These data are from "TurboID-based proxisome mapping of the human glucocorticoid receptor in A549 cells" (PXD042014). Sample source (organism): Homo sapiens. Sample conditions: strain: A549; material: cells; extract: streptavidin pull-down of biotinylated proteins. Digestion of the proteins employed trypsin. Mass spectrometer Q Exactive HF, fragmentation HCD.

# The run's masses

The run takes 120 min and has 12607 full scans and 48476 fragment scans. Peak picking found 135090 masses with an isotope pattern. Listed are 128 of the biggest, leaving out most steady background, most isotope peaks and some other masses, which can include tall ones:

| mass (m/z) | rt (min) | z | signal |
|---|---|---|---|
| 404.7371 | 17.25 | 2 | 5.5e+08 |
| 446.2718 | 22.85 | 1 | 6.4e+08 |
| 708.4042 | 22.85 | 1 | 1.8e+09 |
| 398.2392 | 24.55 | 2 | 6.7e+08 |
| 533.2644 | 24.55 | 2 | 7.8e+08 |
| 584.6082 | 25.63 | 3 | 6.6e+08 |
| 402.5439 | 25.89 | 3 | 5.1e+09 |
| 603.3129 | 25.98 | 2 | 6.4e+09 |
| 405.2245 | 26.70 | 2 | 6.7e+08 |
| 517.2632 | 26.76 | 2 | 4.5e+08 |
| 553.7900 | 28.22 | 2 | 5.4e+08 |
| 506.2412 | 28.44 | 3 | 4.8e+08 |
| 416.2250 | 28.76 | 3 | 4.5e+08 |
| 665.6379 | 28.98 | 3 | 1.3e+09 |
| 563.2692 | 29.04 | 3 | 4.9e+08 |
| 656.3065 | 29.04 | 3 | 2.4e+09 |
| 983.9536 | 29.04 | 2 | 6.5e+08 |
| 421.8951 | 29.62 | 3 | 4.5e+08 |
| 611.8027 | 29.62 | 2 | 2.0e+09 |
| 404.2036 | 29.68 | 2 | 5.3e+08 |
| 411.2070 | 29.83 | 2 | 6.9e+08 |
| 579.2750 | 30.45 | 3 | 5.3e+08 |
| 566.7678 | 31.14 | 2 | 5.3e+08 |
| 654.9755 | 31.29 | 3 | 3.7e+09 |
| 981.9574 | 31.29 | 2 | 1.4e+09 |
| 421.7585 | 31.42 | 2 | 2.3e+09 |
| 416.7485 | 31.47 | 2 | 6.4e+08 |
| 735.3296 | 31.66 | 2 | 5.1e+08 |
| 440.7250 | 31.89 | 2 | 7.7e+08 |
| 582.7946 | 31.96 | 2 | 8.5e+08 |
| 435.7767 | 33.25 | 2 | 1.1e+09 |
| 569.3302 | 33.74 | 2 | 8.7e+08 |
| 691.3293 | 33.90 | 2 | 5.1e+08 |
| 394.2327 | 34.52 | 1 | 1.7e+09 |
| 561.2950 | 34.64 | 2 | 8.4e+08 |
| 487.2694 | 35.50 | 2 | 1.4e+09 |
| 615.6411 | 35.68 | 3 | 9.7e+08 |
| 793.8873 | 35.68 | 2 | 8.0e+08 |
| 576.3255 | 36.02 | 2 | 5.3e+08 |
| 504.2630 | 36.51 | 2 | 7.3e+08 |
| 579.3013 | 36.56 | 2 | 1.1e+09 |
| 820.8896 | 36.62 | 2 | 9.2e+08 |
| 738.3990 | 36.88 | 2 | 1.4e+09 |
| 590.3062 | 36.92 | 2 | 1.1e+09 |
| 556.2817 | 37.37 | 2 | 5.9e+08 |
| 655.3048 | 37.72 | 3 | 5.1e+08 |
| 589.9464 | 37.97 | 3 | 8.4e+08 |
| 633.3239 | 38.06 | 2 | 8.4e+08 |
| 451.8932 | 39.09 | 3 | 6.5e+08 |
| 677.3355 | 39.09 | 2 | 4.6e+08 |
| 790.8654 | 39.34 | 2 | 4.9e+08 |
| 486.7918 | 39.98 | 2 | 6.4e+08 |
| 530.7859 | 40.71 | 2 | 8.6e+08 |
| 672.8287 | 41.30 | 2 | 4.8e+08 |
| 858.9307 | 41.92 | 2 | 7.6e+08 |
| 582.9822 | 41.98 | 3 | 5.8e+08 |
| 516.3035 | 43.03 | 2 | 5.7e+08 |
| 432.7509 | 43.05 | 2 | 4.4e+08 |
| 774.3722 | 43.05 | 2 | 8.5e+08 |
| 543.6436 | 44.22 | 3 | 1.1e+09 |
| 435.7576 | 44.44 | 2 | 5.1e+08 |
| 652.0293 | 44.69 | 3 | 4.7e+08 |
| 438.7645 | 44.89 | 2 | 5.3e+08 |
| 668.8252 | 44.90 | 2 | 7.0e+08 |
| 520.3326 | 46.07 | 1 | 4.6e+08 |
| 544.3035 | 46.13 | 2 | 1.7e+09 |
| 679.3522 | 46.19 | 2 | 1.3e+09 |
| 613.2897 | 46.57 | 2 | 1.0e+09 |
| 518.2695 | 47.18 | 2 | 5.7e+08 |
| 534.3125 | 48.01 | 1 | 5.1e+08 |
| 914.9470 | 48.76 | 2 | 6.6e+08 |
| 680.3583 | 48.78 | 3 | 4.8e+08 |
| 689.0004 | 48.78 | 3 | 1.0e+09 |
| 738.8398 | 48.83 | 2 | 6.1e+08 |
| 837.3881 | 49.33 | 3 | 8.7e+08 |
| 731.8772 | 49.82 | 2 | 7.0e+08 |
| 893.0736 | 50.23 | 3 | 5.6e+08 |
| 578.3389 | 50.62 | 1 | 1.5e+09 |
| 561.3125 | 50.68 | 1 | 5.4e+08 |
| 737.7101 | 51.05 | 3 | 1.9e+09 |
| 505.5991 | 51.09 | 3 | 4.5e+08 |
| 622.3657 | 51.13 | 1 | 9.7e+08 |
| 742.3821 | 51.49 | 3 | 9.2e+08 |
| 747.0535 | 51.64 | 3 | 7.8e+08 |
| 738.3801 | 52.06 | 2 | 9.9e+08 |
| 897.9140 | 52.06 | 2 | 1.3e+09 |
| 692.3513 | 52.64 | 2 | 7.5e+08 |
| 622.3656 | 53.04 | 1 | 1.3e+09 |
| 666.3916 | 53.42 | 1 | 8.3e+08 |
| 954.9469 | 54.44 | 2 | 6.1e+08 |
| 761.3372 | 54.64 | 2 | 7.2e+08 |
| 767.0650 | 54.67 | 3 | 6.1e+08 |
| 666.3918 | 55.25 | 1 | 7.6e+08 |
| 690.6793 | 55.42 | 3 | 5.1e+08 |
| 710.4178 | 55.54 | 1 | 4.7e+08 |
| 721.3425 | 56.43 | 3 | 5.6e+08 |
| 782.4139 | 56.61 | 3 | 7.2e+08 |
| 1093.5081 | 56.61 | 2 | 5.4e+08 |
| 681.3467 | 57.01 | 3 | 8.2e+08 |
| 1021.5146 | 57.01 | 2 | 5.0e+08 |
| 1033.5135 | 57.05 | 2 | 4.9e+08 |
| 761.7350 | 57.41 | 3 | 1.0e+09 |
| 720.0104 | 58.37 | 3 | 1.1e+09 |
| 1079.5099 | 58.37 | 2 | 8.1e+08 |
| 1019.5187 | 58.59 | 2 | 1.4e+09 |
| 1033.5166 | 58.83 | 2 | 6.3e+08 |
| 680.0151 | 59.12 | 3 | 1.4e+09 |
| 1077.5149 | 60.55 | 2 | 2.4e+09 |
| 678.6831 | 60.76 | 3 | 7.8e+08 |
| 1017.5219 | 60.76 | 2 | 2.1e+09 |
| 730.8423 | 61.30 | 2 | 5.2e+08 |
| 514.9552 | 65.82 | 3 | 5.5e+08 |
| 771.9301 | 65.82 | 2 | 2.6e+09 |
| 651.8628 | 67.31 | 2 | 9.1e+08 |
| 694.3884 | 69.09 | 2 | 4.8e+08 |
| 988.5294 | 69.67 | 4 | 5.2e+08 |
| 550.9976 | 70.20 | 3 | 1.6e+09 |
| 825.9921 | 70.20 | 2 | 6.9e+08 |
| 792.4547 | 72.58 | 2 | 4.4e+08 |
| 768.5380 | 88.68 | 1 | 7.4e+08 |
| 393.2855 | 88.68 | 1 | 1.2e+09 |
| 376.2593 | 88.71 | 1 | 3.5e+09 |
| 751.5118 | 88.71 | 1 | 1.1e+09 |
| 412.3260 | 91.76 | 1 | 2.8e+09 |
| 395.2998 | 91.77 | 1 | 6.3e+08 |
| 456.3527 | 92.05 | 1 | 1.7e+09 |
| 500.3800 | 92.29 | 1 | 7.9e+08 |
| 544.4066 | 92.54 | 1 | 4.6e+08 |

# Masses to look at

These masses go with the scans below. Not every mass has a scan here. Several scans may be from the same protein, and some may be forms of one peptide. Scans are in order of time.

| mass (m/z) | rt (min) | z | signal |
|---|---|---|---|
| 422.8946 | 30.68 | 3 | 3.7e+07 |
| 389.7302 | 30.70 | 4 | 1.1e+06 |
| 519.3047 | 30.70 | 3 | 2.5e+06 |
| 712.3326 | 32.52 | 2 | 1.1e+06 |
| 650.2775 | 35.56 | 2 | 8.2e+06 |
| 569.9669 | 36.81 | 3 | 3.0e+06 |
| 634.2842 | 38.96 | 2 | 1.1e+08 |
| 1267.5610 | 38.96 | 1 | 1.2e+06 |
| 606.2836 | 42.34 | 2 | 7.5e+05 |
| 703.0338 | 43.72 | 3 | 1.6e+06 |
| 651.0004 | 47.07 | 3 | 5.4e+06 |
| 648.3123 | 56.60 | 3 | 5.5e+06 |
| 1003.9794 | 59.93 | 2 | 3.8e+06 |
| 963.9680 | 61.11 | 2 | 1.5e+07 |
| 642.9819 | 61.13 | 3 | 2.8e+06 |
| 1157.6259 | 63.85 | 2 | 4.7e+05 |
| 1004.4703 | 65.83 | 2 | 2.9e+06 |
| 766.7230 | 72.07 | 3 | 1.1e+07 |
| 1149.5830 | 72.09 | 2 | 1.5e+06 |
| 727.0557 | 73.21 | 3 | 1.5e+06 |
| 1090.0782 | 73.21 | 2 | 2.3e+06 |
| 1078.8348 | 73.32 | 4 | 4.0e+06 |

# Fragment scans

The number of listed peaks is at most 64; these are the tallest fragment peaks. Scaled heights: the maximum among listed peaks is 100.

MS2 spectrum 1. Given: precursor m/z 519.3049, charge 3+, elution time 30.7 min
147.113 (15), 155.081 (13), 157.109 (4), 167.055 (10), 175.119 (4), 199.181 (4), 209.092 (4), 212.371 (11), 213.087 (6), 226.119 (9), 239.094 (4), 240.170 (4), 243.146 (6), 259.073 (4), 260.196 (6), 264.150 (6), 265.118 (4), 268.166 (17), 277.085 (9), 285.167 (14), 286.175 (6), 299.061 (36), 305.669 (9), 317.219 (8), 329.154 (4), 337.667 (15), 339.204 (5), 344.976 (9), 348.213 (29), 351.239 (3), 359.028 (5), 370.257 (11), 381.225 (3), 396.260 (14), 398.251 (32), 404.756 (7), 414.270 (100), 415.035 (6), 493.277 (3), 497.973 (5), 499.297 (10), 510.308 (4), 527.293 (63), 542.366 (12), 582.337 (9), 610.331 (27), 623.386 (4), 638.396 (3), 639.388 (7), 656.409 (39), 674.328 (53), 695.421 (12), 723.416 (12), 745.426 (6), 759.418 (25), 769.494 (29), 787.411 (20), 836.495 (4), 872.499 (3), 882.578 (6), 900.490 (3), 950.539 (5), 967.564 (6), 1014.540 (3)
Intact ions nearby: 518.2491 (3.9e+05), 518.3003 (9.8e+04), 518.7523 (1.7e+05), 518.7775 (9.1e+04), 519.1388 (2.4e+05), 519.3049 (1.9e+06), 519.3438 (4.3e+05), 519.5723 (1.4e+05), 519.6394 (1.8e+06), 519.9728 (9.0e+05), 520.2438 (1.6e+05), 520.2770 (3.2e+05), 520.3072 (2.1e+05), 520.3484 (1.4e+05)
Top hit: RQLEM(+15.99)ILNKPGLK
Confidence in the match: 99%
Lower-ranked matches: none
Fragment assignments:
147.113  y1
260.196  y2
317.219  y3
414.270  y4
542.366  y5
656.409  y6
769.494  y7
882.578  y8
285.167  b2
398.251  b3
527.293  b4
264.150  b4^2
674.328  b5
337.667  b5^2
787.411  b6
900.490  b7
1014.540  b8
396.260  y4-H2O
639.388  y6-NH3
381.225  b3-NH3
610.331  b5-CH4SO
329.154  b5-NH3^2
723.416  b6-CH4SO
836.495  b7-CH4SO
950.539  b8-CH4SO
370.257  a3
499.297  a4
759.418  a6
872.499  a7
497.973  precursor-CH4SO^3
155.081  int. PG
243.146  int. NK
259.073  int. EM(+15.99)-H2O
268.166  int. PGL
277.085  int. EM(+15.99)

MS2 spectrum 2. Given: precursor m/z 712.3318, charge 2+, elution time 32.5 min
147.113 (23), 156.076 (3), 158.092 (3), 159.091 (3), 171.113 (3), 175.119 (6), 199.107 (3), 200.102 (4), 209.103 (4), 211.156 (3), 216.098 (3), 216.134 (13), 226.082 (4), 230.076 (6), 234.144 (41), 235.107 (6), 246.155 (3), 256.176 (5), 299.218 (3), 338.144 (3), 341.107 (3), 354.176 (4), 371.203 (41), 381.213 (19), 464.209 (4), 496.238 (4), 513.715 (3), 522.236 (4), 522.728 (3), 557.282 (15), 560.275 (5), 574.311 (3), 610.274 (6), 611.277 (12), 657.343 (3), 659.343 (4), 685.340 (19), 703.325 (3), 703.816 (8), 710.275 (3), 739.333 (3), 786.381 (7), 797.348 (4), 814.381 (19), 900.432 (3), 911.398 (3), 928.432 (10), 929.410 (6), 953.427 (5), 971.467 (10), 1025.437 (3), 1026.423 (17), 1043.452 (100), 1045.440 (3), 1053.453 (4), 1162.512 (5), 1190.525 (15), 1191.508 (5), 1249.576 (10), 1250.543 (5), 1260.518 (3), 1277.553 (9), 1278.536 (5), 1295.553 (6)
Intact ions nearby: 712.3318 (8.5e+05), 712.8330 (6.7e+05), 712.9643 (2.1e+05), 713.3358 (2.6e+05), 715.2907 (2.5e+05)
Top hit: RVDWQENDFSK
Confidence in the match: 99%
Lower-ranked matches: none
Fragment assignments:
147.113  y1
234.144  y2
381.213  y3
496.238  y4
1053.453  y8
256.176  b2
371.203  b3
557.282  b4
685.340  b5
814.381  b6
928.432  b7
1043.452  b8
1190.525  b9
1277.553  b10
216.134  y2-H2O
354.176  b3-NH3
911.398  b7-NH3
1025.437  b8-H2O
1026.423  b8-NH3
513.715  b8-NH3^2
1260.518  b10-NH3
657.343  a5
900.432  a7
703.325  precursor-H2O^2
703.816  precursor-NH3^2
230.076  int. ND
235.107  int. FS
159.091  Imm-W

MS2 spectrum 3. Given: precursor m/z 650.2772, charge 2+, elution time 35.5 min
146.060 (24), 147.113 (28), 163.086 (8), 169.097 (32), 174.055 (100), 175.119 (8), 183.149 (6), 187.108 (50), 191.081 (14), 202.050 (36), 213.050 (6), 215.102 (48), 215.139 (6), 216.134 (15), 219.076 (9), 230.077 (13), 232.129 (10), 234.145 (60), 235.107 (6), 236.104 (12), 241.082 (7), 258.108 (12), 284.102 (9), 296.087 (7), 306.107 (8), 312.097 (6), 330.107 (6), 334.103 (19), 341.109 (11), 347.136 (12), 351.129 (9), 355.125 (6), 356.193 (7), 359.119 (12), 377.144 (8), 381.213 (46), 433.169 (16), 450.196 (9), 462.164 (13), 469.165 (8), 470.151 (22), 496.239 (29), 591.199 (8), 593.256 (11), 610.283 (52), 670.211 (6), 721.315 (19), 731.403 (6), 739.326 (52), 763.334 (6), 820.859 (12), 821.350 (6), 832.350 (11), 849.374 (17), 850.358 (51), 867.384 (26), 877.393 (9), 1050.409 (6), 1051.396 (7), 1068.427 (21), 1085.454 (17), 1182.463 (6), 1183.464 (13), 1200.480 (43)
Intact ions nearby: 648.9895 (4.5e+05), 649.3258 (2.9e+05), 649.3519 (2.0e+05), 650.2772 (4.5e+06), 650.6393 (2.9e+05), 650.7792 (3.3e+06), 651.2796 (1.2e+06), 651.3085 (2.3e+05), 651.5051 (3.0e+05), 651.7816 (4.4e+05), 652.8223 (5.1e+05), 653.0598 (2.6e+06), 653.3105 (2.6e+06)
Compared with scan 2, this peptide measures about 124.11 Da lighter. Recurring here: that scan's y1, y2, y3 and y4. Moved by the same mass: that scan's b4 to 433.169 (b3 here).
Top hit: VDW(+31.99)QENDFSK
Confidence in the match: 90%
Lower-ranked matches: none
Fragment assignments:
147.113  y1
234.145  y2
381.213  y3
496.239  y4
610.283  y5
739.326  y6
867.384  y7
1085.454  y8
1200.480  y9
215.102  b2
433.169  b3
216.134  y2-H2O
593.256  y5-NH3
721.315  y6-H2O
849.374  y7-H2O
850.358  y7-NH3
1068.427  y8-NH3
1182.463  y9-H2O
187.108  a2
230.077  int. ND
235.107  int. FS
258.108  int. QE
306.107  int. DW(+31.99)-CO
334.103  int. DW(+31.99)
341.109  int. END-H2O
347.136  int. W(+31.99)Q
359.119  int. END
377.144  int. NDF
462.164  int. DW(+31.99)Q

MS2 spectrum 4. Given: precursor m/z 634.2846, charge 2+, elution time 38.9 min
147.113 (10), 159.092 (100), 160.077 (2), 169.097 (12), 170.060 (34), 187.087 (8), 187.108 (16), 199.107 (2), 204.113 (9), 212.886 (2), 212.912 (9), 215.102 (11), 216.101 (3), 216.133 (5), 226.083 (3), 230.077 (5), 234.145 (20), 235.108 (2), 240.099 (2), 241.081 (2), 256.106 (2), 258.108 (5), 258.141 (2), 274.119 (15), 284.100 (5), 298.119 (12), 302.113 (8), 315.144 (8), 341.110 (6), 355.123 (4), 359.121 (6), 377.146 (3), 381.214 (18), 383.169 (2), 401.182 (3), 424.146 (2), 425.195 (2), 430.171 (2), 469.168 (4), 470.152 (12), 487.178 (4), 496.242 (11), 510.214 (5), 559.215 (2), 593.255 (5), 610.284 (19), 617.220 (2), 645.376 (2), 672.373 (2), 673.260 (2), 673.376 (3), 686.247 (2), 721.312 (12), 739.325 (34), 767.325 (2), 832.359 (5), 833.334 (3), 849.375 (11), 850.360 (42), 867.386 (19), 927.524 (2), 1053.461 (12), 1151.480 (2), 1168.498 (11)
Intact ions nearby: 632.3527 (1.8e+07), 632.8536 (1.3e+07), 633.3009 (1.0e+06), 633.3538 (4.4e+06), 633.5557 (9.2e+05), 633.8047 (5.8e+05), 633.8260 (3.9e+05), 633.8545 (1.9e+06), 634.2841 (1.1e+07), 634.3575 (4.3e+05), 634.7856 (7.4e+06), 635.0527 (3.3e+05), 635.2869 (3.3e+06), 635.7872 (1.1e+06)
Compared with scan 3, this peptide measures about 31.99 Da lighter. The peaks in common include scan 3's b2, y1, y2, y3, y4, y5, y6 and y7. Shifted by that mass: scan 3's b3 to 401.182, y8 to 1053.461, y9 to 1168.498.
Top hit: VDWQENDFSK
Confidence in the match: 99%
Lower-ranked matches: none
Fragment assignments:
147.113  y1
234.145  y2
381.214  y3
496.242  y4
610.284  y5
739.325  y6
867.386  y7
1053.461  y8
1168.498  y9
215.102  b2
401.182  b3
216.133  y2-H2O
593.255  y5-NH3
721.312  y6-H2O
849.375  y7-H2O
850.360  y7-NH3
425.195  y7-H2O^2
383.169  b3-H2O
187.108  a2
230.077  int. ND
235.108  int. FS
240.099  int. QE-H2O
258.108  int. QE
274.119  int. DW-CO
302.113  int. DW
315.144  int. WQ
341.110  int. END-H2O
359.121  int. END
377.146  int. NDF
430.171  int. DWQ
487.178  int. QEND
559.215  int. DWQE
159.092  Imm-W

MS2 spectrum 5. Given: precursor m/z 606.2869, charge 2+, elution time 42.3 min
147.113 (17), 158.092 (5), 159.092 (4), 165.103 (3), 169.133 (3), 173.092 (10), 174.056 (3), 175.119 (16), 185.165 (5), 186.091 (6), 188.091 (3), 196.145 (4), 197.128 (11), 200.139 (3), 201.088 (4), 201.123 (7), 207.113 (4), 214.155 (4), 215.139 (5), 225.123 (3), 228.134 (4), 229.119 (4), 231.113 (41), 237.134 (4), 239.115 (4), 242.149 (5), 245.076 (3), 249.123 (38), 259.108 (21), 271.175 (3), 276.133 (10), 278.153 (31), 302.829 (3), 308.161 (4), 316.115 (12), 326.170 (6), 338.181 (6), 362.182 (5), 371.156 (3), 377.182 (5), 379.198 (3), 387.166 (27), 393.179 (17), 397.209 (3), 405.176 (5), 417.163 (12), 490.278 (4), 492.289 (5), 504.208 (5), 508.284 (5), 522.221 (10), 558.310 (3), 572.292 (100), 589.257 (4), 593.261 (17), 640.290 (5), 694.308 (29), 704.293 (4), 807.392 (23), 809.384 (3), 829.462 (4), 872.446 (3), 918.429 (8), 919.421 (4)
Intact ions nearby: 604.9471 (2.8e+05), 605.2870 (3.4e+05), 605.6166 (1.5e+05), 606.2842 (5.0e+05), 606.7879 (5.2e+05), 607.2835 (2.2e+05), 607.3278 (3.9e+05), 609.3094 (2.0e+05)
Top hit: EFQLTAEDMK
Confidence in the match: 99%
Lower-ranked matches: none
Fragment assignments:
147.113  y1
278.153  y2
393.179  y3
522.221  y4
593.261  y5
694.308  y6
807.392  y7
405.176  b3
504.208  y4-H2O
918.429  y8-NH3
259.108  b2-H2O
387.166  b3-H2O
249.123  a2
377.182  a3
316.115  int. AED
417.163  int. TAED

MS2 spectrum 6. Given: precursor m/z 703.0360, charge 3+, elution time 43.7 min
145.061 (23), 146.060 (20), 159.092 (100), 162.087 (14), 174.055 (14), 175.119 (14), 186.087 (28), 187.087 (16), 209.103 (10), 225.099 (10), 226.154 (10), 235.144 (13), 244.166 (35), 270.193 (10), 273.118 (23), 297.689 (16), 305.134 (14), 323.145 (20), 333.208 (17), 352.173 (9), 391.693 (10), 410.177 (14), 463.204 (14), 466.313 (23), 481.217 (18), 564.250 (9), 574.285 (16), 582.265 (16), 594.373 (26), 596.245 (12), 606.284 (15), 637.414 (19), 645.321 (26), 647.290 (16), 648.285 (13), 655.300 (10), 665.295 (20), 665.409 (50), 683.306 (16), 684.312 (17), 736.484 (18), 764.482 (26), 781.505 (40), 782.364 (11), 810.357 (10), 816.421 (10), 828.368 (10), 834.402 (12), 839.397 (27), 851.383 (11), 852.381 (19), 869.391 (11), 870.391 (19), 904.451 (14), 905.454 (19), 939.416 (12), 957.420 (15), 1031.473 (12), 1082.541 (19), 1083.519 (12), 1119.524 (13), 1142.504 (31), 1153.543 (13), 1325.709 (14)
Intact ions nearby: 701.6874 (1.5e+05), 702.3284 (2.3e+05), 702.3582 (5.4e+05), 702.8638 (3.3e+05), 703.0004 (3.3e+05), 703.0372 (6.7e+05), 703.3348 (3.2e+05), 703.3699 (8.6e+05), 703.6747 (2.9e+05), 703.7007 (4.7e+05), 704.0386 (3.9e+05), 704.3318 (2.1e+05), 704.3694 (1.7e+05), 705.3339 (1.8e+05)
Top hit: RIPVQAVW(+3.99)AGWGHASENPK
Confidence in the match: 85%
Lower-ranked matches: RIPVQAVWAGW(+3.99)GHASENPK - 5%
Fragment assignments for the leading candidate:
244.166  y2
574.285  y5
645.321  y6
391.693  y7^2
839.397  y8
1153.543  y11
270.193  b2
466.313  b4
594.373  b5
297.689  b5^2
665.409  b6
333.208  b6^2
764.482  b7
1325.709  b12
226.154  y2-H2O
175.119  b3-H2O^2
637.414  a6
736.484  a7
159.092  Imm-W

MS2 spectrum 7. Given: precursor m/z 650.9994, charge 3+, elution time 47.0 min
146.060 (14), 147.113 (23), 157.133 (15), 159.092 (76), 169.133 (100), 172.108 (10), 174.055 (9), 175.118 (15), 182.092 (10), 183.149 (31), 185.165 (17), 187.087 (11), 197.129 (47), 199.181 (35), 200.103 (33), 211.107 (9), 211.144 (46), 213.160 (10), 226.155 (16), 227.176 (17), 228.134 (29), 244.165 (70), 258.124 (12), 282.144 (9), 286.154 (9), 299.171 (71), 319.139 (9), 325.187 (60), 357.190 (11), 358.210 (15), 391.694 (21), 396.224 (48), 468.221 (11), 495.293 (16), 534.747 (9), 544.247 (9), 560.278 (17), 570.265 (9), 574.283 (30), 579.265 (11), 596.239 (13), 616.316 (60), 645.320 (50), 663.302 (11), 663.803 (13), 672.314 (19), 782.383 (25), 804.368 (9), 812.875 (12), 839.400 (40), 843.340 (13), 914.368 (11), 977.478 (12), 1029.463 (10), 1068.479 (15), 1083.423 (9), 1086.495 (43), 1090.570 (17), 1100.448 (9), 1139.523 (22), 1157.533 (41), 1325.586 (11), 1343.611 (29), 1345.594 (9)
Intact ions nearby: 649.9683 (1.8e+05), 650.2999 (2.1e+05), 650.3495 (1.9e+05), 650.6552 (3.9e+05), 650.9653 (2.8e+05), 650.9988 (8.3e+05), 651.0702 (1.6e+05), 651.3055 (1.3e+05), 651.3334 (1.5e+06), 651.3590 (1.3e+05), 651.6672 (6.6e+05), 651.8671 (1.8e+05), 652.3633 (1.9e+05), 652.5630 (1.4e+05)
Against scan 6, the neutral mass is about 156.11 Da lighter. Recurring here: that scan's y2, y5, y6, y7^2 and y8.
Top hit: IPVQAVWAGW(+3.99)GHASENPK
Confidence in the match: 90%
Lower-ranked matches: none
Fragment assignments:
147.113  y1
244.165  y2
358.210  y3
574.283  y5
645.320  y6
782.383  y7
391.694  y7^2
839.400  y8
1086.495  y10
1157.533  y11
579.265  y11^2
1343.611  y12
672.314  y12^2
211.144  b2
226.155  y2-H2O
1068.479  y10-H2O
534.747  y10-H2O^2
1139.523  y11-H2O
570.265  y11-H2O^2
663.302  y12-H2O^2
663.803  y12-NH3^2
812.875  y15-NH3^2
183.149  a2
169.133  int. PV-CO
172.108  int. QA-CO
197.129  int. PV
200.103  int. QA
228.134  int. VQ
258.124  int. WA
286.154  int. VW
299.171  int. VQA
319.139  int. AGW(+3.99)
325.187  int. PVQ
357.190  int. AVW
396.224  int. PVQA
495.293  int. PVQAV
159.092  Imm-W

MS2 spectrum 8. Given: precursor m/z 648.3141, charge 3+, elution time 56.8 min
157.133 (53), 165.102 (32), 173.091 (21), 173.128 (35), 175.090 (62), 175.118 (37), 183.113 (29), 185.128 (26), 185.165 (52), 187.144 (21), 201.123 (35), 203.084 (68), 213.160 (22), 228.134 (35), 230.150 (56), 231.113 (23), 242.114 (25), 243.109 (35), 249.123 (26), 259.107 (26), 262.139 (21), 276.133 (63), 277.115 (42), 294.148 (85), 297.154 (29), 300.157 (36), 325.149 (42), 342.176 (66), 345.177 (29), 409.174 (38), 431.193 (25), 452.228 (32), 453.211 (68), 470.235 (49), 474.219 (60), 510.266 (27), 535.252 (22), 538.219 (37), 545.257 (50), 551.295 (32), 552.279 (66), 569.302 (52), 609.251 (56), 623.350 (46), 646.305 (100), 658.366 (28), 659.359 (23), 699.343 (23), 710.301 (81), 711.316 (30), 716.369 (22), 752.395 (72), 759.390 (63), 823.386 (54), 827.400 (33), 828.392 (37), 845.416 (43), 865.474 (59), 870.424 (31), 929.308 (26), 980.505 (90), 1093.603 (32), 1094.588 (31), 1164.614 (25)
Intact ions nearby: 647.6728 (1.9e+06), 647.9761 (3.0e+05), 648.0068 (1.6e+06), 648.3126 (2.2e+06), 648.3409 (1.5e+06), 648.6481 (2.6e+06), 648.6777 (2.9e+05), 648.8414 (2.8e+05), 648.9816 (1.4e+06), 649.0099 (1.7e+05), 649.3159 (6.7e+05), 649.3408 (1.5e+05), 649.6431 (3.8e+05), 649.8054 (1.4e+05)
Top hit: QNVQVFEFQLTAEDM(+15.99)K
Confidence in the match: 99%
Lower-ranked matches: none
Fragment assignments:
294.148  y2
409.174  y3
538.219  y4
609.251  y5
710.301  y6
823.386  y7
243.109  b2
342.176  b3
470.235  b4
569.302  b5
716.369  b6
845.416  b7
230.150  y2-CH4SO
345.177  y3-CH4SO
474.219  y4-CH4SO
545.257  y5-CH4SO
646.305  y6-CH4SO
759.390  y7-CH4SO
325.149  b3-NH3
452.228  b4-H2O
453.211  b4-NH3
551.295  b5-H2O
552.279  b5-NH3
699.343  b6-NH3
827.400  b7-H2O
828.392  b7-NH3
Probably co-isolated: MALDIEIATYR (2+), giving y1 175.118, b2 203.084, b4 431.193, y4 510.266, y5 623.350, y6 752.395, y7 865.474, y8 980.505

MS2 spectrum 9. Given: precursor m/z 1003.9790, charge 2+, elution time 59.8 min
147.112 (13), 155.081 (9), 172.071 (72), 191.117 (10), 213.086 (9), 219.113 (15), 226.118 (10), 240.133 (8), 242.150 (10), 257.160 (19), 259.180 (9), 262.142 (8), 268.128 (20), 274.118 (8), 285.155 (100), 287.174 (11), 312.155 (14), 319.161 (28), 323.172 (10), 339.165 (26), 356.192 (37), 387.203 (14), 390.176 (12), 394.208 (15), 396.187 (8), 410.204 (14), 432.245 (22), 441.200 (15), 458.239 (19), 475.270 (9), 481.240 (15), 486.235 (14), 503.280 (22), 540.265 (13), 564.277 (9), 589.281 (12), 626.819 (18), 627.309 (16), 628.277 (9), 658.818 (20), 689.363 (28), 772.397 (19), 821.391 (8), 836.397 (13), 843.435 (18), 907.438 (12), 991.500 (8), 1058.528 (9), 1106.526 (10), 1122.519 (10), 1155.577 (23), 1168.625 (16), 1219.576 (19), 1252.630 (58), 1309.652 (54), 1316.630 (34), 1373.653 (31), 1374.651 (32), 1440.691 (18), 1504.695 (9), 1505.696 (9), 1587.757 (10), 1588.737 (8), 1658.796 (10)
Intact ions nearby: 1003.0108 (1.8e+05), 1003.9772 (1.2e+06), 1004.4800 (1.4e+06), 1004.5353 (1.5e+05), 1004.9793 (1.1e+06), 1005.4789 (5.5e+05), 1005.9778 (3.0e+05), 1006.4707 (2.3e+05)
Top hit: NGIAFMGPPSQAM(+15.99)WALGDK
Confidence in the match: 99%
Lower-ranked matches: none
Fragment assignments:
147.112  y1
262.142  y2
319.161  y3
432.245  y4
503.280  y5
689.363  y6
836.397  y7
907.438  y8
1122.519  y10
1219.576  y11
1316.630  y12
658.818  y12^2
1373.653  y13
172.071  b2
285.155  b3
356.192  b4
772.397  y7-CH4SO
843.435  y8-CH4SO
1058.528  y10-CH4SO
1155.577  y11-CH4SO
1252.630  y12-CH4SO
626.819  y12-CH4SO^2
1309.652  y13-CH4SO
1440.691  y14-CH4SO
1587.757  y15-CH4SO
1658.796  y16-CH4SO
268.128  b3-NH3
339.165  b4-NH3
486.235  b5-NH3
257.160  a3
155.081  int. GP
191.117  int. AF-CO
219.113  int. AF
242.150  int. GIA
410.204  int. PPSQ
481.240  int. PPSQA
628.277  int. PPSQAM(+15.99)
1374.651  y13 iso1

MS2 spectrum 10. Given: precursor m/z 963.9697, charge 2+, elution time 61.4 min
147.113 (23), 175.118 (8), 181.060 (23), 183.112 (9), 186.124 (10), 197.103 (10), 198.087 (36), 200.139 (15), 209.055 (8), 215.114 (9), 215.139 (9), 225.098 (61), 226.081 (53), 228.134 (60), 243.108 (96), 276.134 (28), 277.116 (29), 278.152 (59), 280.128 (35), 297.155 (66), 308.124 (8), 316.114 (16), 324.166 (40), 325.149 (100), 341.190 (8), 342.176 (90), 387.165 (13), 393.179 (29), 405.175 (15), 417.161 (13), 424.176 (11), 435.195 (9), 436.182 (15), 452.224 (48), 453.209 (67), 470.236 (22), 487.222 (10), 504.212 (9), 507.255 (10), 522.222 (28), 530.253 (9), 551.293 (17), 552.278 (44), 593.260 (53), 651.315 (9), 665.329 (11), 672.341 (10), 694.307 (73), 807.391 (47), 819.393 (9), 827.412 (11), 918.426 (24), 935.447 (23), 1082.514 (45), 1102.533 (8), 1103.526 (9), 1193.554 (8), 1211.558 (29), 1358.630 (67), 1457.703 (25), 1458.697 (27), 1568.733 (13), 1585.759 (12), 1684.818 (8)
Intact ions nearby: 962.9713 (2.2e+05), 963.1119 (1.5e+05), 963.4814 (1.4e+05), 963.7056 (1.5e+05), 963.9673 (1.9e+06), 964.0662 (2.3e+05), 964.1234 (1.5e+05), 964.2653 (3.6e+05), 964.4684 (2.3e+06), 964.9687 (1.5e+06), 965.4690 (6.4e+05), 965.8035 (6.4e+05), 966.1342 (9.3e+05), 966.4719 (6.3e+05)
Relative to scan 8, the neutral mass is about 16.00 Da lighter. Shared peaks include that scan's b2, b3 and b4. Moved by the same mass: that scan's y2 to 278.152, y3 to 393.179, y4 to 522.222, y5 to 593.260, y6 to 694.307.
Top hit: QNVQVFEFQLTAEDMK
Confidence in the match: 99%
Lower-ranked matches: none
Fragment assignments:
147.113  y1
278.152  y2
393.179  y3
522.222  y4
593.260  y5
694.307  y6
807.391  y7
935.447  y8
1082.514  y9
1211.558  y10
1358.630  y11
1457.703  y12
1585.759  y13
1684.818  y14
243.108  b2
342.176  b3
470.236  b4
504.212  y4-H2O
918.426  y8-NH3
1193.554  y10-H2O
1568.733  y13-NH3
225.098  b2-H2O
226.081  b2-NH3
324.166  b3-H2O
325.149  b3-NH3
452.224  b4-H2O
453.209  b4-NH3
551.293  b5-H2O
552.278  b5-NH3
1102.533  b9-H2O
215.114  a2
200.139  int. VQ-CO
215.139  int. LT
228.134  int. VQ
276.134  int. FQ
277.116  int. FE
316.114  int. AED
387.165  int. EFQ-H2O
405.175  int. EFQ
417.161  int. TAED
1458.697  y12 iso1

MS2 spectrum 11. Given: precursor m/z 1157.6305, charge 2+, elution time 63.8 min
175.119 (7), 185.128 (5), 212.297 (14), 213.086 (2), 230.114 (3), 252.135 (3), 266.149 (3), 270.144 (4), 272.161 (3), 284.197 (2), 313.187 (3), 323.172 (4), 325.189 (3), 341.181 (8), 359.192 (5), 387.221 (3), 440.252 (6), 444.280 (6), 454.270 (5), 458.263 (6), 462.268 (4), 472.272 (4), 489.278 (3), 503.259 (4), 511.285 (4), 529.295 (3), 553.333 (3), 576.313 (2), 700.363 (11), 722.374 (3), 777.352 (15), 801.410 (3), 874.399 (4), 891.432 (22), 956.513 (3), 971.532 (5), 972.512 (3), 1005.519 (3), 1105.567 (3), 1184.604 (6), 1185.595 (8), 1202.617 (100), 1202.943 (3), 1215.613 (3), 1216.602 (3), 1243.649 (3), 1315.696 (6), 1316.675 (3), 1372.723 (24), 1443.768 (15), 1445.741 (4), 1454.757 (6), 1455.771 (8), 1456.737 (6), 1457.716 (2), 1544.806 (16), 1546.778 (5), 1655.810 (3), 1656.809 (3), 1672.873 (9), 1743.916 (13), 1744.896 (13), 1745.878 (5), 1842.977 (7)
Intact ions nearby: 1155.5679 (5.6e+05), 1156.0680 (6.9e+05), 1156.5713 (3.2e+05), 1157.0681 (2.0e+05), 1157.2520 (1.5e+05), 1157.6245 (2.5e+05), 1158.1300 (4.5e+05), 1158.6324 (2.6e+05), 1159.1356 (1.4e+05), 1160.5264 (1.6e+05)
Top hit: IASSIVAQTAGIPTLPW(+31.99)SGSGLR
Confidence in the match: 90%
Lower-ranked matches: none
Fragment assignments:
175.119  y1
489.278  y5
576.313  y6
891.432  y8
1105.567  y10
1202.617  y11
1315.696  y12
1372.723  y13
1443.768  y14
722.374  y14^2
1544.806  y15
1672.873  y16
1743.916  y17
1842.977  y18
185.128  b2
272.161  b3
359.192  b4
472.272  b5
777.352  y7-NH3
874.399  y8-NH3
1184.604  y11-H2O
1185.595  y11-NH3
341.181  b4-H2O
454.270  b5-H2O
553.333  b6-H2O
444.280  a5
230.114  int. QT
284.197  int. IVA

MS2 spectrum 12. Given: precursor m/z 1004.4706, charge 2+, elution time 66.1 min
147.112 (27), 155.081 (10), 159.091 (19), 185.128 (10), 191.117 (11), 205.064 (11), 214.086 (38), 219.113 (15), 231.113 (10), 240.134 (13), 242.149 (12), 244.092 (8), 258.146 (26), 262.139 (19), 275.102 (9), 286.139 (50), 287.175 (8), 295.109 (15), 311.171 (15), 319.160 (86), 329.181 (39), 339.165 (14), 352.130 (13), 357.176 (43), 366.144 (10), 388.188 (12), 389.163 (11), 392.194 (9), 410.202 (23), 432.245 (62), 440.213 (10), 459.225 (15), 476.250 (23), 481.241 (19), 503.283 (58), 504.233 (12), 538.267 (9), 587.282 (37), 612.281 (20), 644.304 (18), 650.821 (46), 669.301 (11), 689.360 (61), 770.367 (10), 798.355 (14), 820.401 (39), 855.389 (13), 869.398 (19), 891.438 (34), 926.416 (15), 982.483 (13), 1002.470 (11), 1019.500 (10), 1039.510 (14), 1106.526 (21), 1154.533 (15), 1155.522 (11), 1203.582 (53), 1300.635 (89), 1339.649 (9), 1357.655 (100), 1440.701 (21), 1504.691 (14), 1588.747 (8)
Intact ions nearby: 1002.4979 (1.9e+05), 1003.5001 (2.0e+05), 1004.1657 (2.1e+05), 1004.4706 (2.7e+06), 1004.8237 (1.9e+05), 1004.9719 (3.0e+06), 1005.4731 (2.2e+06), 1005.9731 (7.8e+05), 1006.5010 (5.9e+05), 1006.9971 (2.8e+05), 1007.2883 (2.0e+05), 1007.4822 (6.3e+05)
Compared with scan 9, the neutral mass is about 0.98 Da heavier. Shared peaks include scan 9's y1, y2, y3, y4, y5 and y6. Moved by the same mass: that scan's b3 to 286.139, b4 to 357.176.
Top hit: N(+0.98)GIAFM(+15.99)GPPSQAMWALGDK
Confidence in the match: 95%
Lower-ranked matches: none
Fragment assignments:
147.112  y1
262.139  y2
319.160  y3
432.245  y4
503.283  y5
689.360  y6
820.401  y7
891.438  y8
1019.500  y9
1106.526  y10
1203.582  y11
1300.635  y12
650.821  y12^2
1357.655  y13
1504.691  y14
286.139  b3
357.176  b4
1002.470  y9-NH3
1339.649  y13-H2O
1440.701  y14-CH4SO
339.165  b4-H2O
587.282  b6-CH4SO
644.304  b7-CH4SO
258.146  a3
329.181  a4
155.081  int. GP
185.128  int. IA
191.117  int. AF-CO
205.064  int. M(+15.99)G
219.113  int. AF
242.149  int. GIA
295.109  int. FM(+15.99)
352.130  int. FM(+15.99)G
389.163  int. AMW
410.202  int. PPSQ
481.241  int. PPSQA
612.281  int. PPSQAM
159.091  Imm-W

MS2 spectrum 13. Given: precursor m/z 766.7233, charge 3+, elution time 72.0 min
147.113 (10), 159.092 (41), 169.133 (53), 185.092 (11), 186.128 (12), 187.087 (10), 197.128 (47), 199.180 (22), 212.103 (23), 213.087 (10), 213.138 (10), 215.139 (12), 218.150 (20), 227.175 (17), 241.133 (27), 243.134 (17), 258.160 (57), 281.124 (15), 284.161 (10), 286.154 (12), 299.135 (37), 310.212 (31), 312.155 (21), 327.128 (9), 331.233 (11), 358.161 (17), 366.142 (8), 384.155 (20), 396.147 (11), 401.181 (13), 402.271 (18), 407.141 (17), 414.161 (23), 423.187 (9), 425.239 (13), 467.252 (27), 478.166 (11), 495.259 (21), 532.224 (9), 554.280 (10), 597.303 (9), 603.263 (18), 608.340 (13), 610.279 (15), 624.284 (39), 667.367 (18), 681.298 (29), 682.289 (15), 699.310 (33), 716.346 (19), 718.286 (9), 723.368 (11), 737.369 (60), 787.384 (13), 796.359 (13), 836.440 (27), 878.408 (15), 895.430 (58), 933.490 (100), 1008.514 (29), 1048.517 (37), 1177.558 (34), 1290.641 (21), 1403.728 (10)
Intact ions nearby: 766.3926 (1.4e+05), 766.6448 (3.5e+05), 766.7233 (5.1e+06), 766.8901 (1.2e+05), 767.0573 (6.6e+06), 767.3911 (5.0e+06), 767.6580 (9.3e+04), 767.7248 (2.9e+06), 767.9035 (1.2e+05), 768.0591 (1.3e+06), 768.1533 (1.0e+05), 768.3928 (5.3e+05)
Top hit: WVDPNSPVLLEDPVLC(+119.00)ALAK
Confidence in the match: 90%
Lower-ranked matches: none
Fragment assignments:
147.113  y1
218.150  y2
331.233  y3
402.271  y4
624.284  y5
737.369  y6
836.440  y7
933.490  y8
467.252  y8^2
1048.517  y9
1177.558  y10
1290.641  y11
1403.728  y12
286.154  b2
401.181  b3
699.310  b6
796.359  b7
895.430  b8
1008.514  b9
681.298  b6-H2O
682.289  b6-NH3
878.408  b8-NH3
258.160  a2
169.133  int. PV-CO
185.092  int. SP
197.128  int. PV
199.180  int. LL-CO
212.103  int. PN
213.087  int. DP
215.139  int. LE-CO
227.175  int. LL
243.134  int. LE
281.124  int. PNS-H2O
284.161  int. SPV
299.135  int. PNS
310.212  int. PVL
312.155  int. VDP
327.128  int. DPN
358.161  int. LED
407.141  int. LC(+119.00)A
414.161  int. DPNS
425.239  int. DPVL
495.259  int. PNSPV
532.224  int. PVLC(+119.00)
603.263  int. PVLC(+119.00)A
608.340  int. PNSPVL
667.367  int. PVLLED
716.346  int. PVLC(+119.00)AL
159.092  Imm-W

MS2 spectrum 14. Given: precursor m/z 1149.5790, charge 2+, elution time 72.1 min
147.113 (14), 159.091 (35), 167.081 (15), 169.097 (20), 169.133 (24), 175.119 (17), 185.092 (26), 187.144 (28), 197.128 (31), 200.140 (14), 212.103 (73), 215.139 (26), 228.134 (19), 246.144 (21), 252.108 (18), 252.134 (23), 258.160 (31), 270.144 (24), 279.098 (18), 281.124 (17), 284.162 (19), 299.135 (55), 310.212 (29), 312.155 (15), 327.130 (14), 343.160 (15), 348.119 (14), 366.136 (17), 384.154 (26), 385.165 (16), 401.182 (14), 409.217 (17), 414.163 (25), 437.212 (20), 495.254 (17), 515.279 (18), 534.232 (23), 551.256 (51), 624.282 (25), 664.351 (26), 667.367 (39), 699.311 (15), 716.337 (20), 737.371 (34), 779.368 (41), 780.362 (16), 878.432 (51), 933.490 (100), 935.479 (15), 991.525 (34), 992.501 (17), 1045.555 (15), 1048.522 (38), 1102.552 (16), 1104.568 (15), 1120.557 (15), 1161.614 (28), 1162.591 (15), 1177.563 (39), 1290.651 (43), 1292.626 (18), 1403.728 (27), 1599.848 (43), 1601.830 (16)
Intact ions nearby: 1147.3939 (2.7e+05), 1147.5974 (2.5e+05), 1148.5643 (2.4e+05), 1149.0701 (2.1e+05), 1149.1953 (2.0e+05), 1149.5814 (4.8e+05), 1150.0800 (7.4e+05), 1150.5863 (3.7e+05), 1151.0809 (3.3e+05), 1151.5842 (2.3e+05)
The same neutral mass as scan 13, at another charge and at about the same time. The peaks in common include that scan's y1, y5, y6, y8, y9, y10, y11 and y12.
Top hit: WVDPNSPVLLEDPVLC(+119.00)ALAK
Confidence in the match: 85%
Lower-ranked matches: other - 15%
Fragment assignments:
147.113  y1
624.282  y5
737.371  y6
933.490  y8
1048.522  y9
1177.563  y10
1290.651  y11
1403.728  y12
1599.848  y14
401.182  b3
699.311  b6
200.140  y2-H2O
1104.568  b10-NH3
258.160  a2
281.124  int. PNS-H2O
284.162  int. SPV
299.135  int. PNS
310.212  int. PVL
312.155  int. VDP
327.130  int. DPN
414.163  int. DPNS
495.254  int. PNSPV
667.367  int. PVLLED
159.091  Imm-W

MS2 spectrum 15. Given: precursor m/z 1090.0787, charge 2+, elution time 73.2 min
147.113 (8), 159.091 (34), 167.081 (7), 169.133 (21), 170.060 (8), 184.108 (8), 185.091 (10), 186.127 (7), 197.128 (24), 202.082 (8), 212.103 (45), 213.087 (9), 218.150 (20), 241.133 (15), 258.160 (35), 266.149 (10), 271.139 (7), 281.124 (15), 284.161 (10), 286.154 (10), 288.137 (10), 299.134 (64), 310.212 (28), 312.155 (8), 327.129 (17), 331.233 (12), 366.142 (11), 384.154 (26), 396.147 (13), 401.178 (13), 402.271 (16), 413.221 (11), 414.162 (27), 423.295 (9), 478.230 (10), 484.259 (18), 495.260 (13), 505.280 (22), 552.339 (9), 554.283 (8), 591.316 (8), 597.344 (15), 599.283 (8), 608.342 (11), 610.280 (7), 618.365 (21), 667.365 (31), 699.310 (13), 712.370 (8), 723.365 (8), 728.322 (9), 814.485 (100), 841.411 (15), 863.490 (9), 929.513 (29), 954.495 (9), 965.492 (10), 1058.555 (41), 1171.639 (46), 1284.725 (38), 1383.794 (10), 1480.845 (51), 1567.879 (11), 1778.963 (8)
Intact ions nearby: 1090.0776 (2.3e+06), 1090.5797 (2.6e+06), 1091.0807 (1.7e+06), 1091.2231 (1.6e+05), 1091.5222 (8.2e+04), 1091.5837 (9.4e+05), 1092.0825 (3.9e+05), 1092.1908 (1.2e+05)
Relative to scan 14, this peptide measures about 119.00 Da lighter. Shared peaks include that scan's b3, b6 and y1. Moved by the same mass: that scan's y5 to 505.280, y6 to 618.365, y8 to 814.485, y9 to 929.513, y10 to 1058.555.
Top hit: WVDPNSPVLLEDPVLCALAK
Confidence in the match: 99%
Lower-ranked matches: none
Fragment assignments:
147.113  y1
218.150  y2
331.233  y3
402.271  y4
505.280  y5
618.365  y6
814.485  y8
929.513  y9
1058.555  y10
1171.639  y11
1284.725  y12
1383.794  y13
1480.845  y14
1567.879  y15
1778.963  y17
286.154  b2
401.178  b3
699.310  b6
258.160  a2
167.081  int. SP-H2O
169.133  int. PV-CO
184.108  int. PN-CO
185.091  int. SP
197.128  int. PV
202.082  int. NS
212.103  int. PN
213.087  int. DP
266.149  int. SPV-H2O
281.124  int. PNS-H2O
284.161  int. SPV
288.137  int. LCA
299.134  int. PNS
310.212  int. PVL
312.155  int. VDP
327.129  int. DPN
413.221  int. PVLC
414.162  int. DPNS
423.295  int. PVLL
484.259  int. PVLCA
495.260  int. PNSPV
552.339  int. PVLLE
597.344  int. PVLCAL
608.342  int. PNSPVL
667.365  int. PVLLED
159.091  Imm-W

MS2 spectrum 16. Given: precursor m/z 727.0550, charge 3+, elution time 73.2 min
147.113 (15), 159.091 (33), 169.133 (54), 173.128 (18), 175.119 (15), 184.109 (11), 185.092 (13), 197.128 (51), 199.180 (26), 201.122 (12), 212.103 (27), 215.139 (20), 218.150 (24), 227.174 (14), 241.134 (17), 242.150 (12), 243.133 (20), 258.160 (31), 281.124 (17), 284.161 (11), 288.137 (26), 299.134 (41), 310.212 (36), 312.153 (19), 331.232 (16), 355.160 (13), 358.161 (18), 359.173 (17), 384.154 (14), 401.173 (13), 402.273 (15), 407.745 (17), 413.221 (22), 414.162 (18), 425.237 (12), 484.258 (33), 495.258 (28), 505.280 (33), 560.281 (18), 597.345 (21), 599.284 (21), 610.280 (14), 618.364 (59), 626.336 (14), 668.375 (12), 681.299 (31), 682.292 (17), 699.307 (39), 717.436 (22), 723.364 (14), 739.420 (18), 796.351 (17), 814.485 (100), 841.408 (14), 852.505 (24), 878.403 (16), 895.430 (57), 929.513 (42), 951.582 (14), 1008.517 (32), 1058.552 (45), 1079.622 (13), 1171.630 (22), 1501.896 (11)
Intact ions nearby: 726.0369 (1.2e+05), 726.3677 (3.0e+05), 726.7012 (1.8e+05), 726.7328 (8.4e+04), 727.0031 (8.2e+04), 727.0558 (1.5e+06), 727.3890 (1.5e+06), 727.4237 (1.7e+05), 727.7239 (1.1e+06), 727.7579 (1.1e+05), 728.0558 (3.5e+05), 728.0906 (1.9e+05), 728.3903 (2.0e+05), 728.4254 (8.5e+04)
Same neutral mass as scan 15, in a different charge state and at about the same time. Shared peaks include that scan's y3, y4, y5, y6, y8, y9, y10 and y11.
Top hit: WVDPNSPVLLEDPVLCALAK
Confidence in the match: 99%
Lower-ranked matches: none
Fragment assignments:
147.113  y1
218.150  y2
331.232  y3
402.273  y4
505.280  y5
618.364  y6
717.436  y7
814.485  y8
407.745  y8^2
929.513  y9
1058.552  y10
1171.630  y11
699.307  b6
895.430  b8
1008.517  b9
201.122  y2-NH3
681.299  b6-H2O
878.403  b8-NH3
258.160  a2
169.133  int. PV-CO
184.109  int. PN-CO
185.092  int. SP
197.128  int. PV
199.180  int. LL-CO
212.103  int. PN
215.139  int. LE-CO
227.174  int. LL
243.133  int. LE
281.124  int. PNS-H2O
284.161  int. SPV
288.137  int. LCA
299.134  int. PNS
310.212  int. PVL
312.153  int. VDP
358.161  int. LED
359.173  int. CALA
413.221  int. PVLC
414.162  int. DPNS
425.237  int. DPVL
484.258  int. PVLCA
495.258  int. PNSPV
597.345  int. PVLCAL
159.091  Imm-W

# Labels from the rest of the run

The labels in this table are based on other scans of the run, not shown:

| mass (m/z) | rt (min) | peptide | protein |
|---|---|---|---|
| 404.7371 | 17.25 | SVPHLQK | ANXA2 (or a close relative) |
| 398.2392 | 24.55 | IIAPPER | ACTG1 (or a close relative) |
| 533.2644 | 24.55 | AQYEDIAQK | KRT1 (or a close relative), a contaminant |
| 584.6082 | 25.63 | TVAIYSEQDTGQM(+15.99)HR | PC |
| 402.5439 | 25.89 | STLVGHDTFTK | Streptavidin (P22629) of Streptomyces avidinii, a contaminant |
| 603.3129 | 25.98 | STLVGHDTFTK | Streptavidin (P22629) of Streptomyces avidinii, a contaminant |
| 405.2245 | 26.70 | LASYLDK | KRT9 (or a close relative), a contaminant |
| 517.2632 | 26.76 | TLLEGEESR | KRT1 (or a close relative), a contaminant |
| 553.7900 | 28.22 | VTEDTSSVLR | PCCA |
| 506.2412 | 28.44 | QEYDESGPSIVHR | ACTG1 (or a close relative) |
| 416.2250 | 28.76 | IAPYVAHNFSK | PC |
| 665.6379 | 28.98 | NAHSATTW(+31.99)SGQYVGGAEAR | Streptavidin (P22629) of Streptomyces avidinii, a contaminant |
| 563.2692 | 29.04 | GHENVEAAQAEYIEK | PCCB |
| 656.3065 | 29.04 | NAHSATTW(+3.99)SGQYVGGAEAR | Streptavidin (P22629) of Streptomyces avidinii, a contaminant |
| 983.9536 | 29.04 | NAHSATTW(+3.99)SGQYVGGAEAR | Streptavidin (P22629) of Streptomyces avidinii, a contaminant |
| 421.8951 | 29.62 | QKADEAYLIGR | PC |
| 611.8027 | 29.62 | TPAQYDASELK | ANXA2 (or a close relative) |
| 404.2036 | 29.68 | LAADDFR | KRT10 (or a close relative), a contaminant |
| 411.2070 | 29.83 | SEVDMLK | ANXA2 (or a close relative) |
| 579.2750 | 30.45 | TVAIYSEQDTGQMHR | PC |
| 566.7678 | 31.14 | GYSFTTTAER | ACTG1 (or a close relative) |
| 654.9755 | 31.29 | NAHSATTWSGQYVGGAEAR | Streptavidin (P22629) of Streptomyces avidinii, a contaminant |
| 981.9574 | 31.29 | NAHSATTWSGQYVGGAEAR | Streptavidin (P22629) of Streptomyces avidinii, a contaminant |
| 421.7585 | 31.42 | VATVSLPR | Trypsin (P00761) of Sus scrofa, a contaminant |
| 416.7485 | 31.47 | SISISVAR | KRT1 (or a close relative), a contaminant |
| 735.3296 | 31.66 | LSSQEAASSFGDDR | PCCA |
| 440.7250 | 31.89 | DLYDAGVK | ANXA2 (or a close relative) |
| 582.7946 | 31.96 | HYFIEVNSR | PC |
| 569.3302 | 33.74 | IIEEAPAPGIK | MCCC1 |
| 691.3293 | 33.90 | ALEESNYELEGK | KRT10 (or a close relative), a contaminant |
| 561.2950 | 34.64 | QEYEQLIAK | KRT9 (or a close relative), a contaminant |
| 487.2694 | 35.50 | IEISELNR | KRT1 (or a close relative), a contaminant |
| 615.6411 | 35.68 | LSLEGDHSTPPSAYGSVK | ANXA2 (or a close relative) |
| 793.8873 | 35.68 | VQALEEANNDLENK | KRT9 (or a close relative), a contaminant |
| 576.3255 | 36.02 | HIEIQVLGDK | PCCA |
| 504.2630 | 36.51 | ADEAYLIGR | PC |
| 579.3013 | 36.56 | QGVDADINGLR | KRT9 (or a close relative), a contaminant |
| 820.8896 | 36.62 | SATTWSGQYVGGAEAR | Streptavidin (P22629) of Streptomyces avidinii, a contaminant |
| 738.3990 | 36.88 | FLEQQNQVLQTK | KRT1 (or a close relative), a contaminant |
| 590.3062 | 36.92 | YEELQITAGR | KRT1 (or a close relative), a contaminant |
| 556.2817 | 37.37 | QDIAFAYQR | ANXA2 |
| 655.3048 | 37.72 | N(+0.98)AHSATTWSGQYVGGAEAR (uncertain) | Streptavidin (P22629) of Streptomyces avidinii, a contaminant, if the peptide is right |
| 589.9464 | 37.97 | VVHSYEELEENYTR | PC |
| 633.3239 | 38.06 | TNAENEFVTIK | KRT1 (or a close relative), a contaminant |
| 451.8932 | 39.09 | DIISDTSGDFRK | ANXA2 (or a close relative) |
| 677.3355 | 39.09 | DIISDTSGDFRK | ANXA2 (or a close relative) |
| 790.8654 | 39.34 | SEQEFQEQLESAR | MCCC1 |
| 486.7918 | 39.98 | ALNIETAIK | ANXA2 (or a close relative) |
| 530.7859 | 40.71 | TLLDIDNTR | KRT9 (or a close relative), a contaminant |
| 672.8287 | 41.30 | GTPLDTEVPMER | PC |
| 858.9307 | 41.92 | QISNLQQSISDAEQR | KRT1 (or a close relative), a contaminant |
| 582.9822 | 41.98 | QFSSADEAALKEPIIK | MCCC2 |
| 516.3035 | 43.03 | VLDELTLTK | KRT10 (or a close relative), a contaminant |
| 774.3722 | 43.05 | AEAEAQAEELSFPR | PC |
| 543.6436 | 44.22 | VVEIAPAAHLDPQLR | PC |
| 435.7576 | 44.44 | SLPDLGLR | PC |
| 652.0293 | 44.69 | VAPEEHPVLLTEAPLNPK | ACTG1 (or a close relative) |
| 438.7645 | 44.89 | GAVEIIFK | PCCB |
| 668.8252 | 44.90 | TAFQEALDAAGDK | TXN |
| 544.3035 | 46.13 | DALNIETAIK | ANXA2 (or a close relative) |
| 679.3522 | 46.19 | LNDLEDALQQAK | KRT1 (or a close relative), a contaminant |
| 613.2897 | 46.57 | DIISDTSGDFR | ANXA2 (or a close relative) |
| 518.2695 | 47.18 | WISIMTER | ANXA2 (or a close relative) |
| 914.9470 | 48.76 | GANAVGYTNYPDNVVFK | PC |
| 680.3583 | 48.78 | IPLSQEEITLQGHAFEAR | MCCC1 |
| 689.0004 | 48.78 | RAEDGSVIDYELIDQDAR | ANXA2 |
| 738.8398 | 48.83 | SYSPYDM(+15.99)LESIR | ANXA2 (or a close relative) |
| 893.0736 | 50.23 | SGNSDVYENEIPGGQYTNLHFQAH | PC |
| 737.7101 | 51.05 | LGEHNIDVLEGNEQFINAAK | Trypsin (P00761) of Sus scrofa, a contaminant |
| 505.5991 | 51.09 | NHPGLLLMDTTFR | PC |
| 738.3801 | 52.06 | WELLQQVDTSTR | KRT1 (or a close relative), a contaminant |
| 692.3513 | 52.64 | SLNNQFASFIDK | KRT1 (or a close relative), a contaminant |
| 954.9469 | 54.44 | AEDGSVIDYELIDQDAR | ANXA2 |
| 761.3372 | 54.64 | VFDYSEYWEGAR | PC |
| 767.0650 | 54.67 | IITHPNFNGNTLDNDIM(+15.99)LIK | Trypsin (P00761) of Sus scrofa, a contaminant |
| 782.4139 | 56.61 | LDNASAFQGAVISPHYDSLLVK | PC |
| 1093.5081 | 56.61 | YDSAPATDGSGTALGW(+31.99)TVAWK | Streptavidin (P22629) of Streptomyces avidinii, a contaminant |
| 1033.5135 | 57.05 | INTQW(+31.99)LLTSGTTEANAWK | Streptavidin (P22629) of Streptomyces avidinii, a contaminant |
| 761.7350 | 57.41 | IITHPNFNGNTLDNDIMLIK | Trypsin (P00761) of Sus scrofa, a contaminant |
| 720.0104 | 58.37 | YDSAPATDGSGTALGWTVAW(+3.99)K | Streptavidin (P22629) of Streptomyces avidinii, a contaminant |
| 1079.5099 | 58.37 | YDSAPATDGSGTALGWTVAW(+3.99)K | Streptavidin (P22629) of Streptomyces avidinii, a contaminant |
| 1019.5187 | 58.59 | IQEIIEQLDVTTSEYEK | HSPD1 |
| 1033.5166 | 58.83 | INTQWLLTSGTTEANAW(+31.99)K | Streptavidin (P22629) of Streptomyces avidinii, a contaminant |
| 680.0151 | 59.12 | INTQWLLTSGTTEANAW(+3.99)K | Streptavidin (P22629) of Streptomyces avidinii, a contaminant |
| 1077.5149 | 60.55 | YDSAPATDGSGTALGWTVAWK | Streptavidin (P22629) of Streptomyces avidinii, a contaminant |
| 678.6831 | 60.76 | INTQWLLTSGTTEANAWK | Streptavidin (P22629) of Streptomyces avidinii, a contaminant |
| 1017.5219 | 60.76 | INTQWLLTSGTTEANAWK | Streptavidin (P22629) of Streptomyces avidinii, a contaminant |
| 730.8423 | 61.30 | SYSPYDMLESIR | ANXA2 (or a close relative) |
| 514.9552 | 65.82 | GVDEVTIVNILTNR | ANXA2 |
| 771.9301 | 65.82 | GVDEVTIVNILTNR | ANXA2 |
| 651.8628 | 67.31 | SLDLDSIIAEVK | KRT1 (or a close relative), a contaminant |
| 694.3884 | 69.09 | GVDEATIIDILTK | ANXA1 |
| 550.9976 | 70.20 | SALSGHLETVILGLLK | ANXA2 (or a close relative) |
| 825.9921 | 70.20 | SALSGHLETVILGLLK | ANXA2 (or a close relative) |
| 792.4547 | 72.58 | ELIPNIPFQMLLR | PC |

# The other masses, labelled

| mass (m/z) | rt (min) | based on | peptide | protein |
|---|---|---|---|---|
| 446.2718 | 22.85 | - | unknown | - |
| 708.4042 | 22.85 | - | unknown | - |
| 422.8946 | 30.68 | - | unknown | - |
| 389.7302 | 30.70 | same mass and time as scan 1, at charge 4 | RQLEM(+15.99)ILNKPGLK | AKR1C3 (or a close relative) |
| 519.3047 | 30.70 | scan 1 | RQLEM(+15.99)ILNKPGLK | AKR1C3 (or a close relative) |
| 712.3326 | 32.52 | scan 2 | RVDWQENDFSK | ACACA |
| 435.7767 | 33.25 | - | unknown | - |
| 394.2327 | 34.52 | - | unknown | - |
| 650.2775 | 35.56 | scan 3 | VDW(+31.99)QENDFSK | ACACA |
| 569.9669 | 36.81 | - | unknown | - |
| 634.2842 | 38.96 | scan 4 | VDWQENDFSK | ACACA |
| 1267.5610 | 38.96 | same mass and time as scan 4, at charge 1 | VDWQENDFSK | ACACA |
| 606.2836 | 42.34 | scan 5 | EFQLTAEDMK | AKR1C3 |
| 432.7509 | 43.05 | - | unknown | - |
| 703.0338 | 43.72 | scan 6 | RIPVQAVW(+3.99)AGWGHASENPK (site uncertain) | ACACA (or a close relative) |
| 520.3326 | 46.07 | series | probably a PEG-type polymer or detergent, in a series with steps of C2H4O | - |
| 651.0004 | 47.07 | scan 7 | IPVQAVWAGW(+3.99)GHASENPK | ACACA (or a close relative) |
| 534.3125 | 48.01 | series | probably a PEG-type polymer or detergent, in a series with steps of C2H4O | - |
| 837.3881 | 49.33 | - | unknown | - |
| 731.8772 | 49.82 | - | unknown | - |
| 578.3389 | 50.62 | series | probably a PEG-type polymer or detergent, in a series with steps of C2H4O | - |
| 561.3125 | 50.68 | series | probably a PEG-type polymer or detergent, in a series with steps of C2H4O | - |
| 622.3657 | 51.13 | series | probably a PEG-type polymer or detergent, in a series with steps of C2H4O | - |
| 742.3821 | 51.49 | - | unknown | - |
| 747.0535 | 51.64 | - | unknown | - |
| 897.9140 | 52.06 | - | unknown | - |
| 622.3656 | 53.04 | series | probably a PEG-type polymer or detergent, in a series with steps of C2H4O | - |
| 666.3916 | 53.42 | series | probably a PEG-type polymer or detergent, in a series with steps of C2H4O | - |
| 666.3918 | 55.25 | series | probably a PEG-type polymer or detergent, in a series with steps of C2H4O | - |
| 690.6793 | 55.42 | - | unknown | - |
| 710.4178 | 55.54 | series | probably a PEG-type polymer or detergent, in a series with steps of C2H4O | - |
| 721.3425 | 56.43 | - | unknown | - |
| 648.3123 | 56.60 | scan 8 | QNVQVFEFQLTAEDM(+15.99)K | AKR1C3 |
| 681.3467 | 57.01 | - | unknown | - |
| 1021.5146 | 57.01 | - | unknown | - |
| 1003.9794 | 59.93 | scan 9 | NGIAFMGPPSQAM(+15.99)WALGDK | ACACA |
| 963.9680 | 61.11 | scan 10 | QNVQVFEFQLTAEDMK | AKR1C3 |
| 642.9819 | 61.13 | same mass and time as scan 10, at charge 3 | QNVQVFEFQLTAEDMK | AKR1C3 |
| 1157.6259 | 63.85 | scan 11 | IASSIVAQTAGIPTLPW(+31.99)SGSGLR | ACACA |
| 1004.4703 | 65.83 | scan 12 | N(+0.98)GIAFM(+15.99)GPPSQAMWALGDK | ACACA |
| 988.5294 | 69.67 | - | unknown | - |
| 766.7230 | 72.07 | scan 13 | WVDPNSPVLLEDPVLC(+119.00)ALAK | AKR1C3 (or a close relative) |
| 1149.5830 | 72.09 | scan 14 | WVDPNSPVLLEDPVLC(+119.00)ALAK | AKR1C3 (or a close relative) |
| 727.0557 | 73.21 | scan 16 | WVDPNSPVLLEDPVLCALAK | AKR1C3 (or a close relative) |
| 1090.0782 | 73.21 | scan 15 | WVDPNSPVLLEDPVLCALAK | AKR1C3 (or a close relative) |
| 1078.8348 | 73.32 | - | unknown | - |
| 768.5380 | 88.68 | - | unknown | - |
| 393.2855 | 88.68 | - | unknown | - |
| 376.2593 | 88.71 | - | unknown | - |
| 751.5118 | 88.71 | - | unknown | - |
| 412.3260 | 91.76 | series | probably a PEG-type polymer or detergent, in a series with steps of C2H4O | - |
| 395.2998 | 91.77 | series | probably a PEG-type polymer or detergent, in a series with steps of C2H4O | - |
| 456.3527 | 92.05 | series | probably a PEG-type polymer or detergent, in a series with steps of C2H4O | - |
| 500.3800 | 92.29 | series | probably a PEG-type polymer or detergent, in a series with steps of C2H4O | - |
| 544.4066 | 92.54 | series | probably a PEG-type polymer or detergent, in a series with steps of C2H4O | - |

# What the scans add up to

- Scans 1, 5, 8, 10, 13, 14, 15 and 16: 4 peptides of Aldo-keto reductase family 1 member C3 (AKR1C3, P42330). These scans cover residues 171-183, 227-246 and 279-294 of its 323 residues. 2 of the peptides could also come from a close relative.
- Scans 2, 3, 4, 6, 7, 9, 11 and 12: 6 peptides of Acetyl-CoA carboxylase 1 (ACACA, Q13085). These scans cover residues 199-217 and 225-276 of its 2346 residues. 2 of the peptides could also come from a close relative.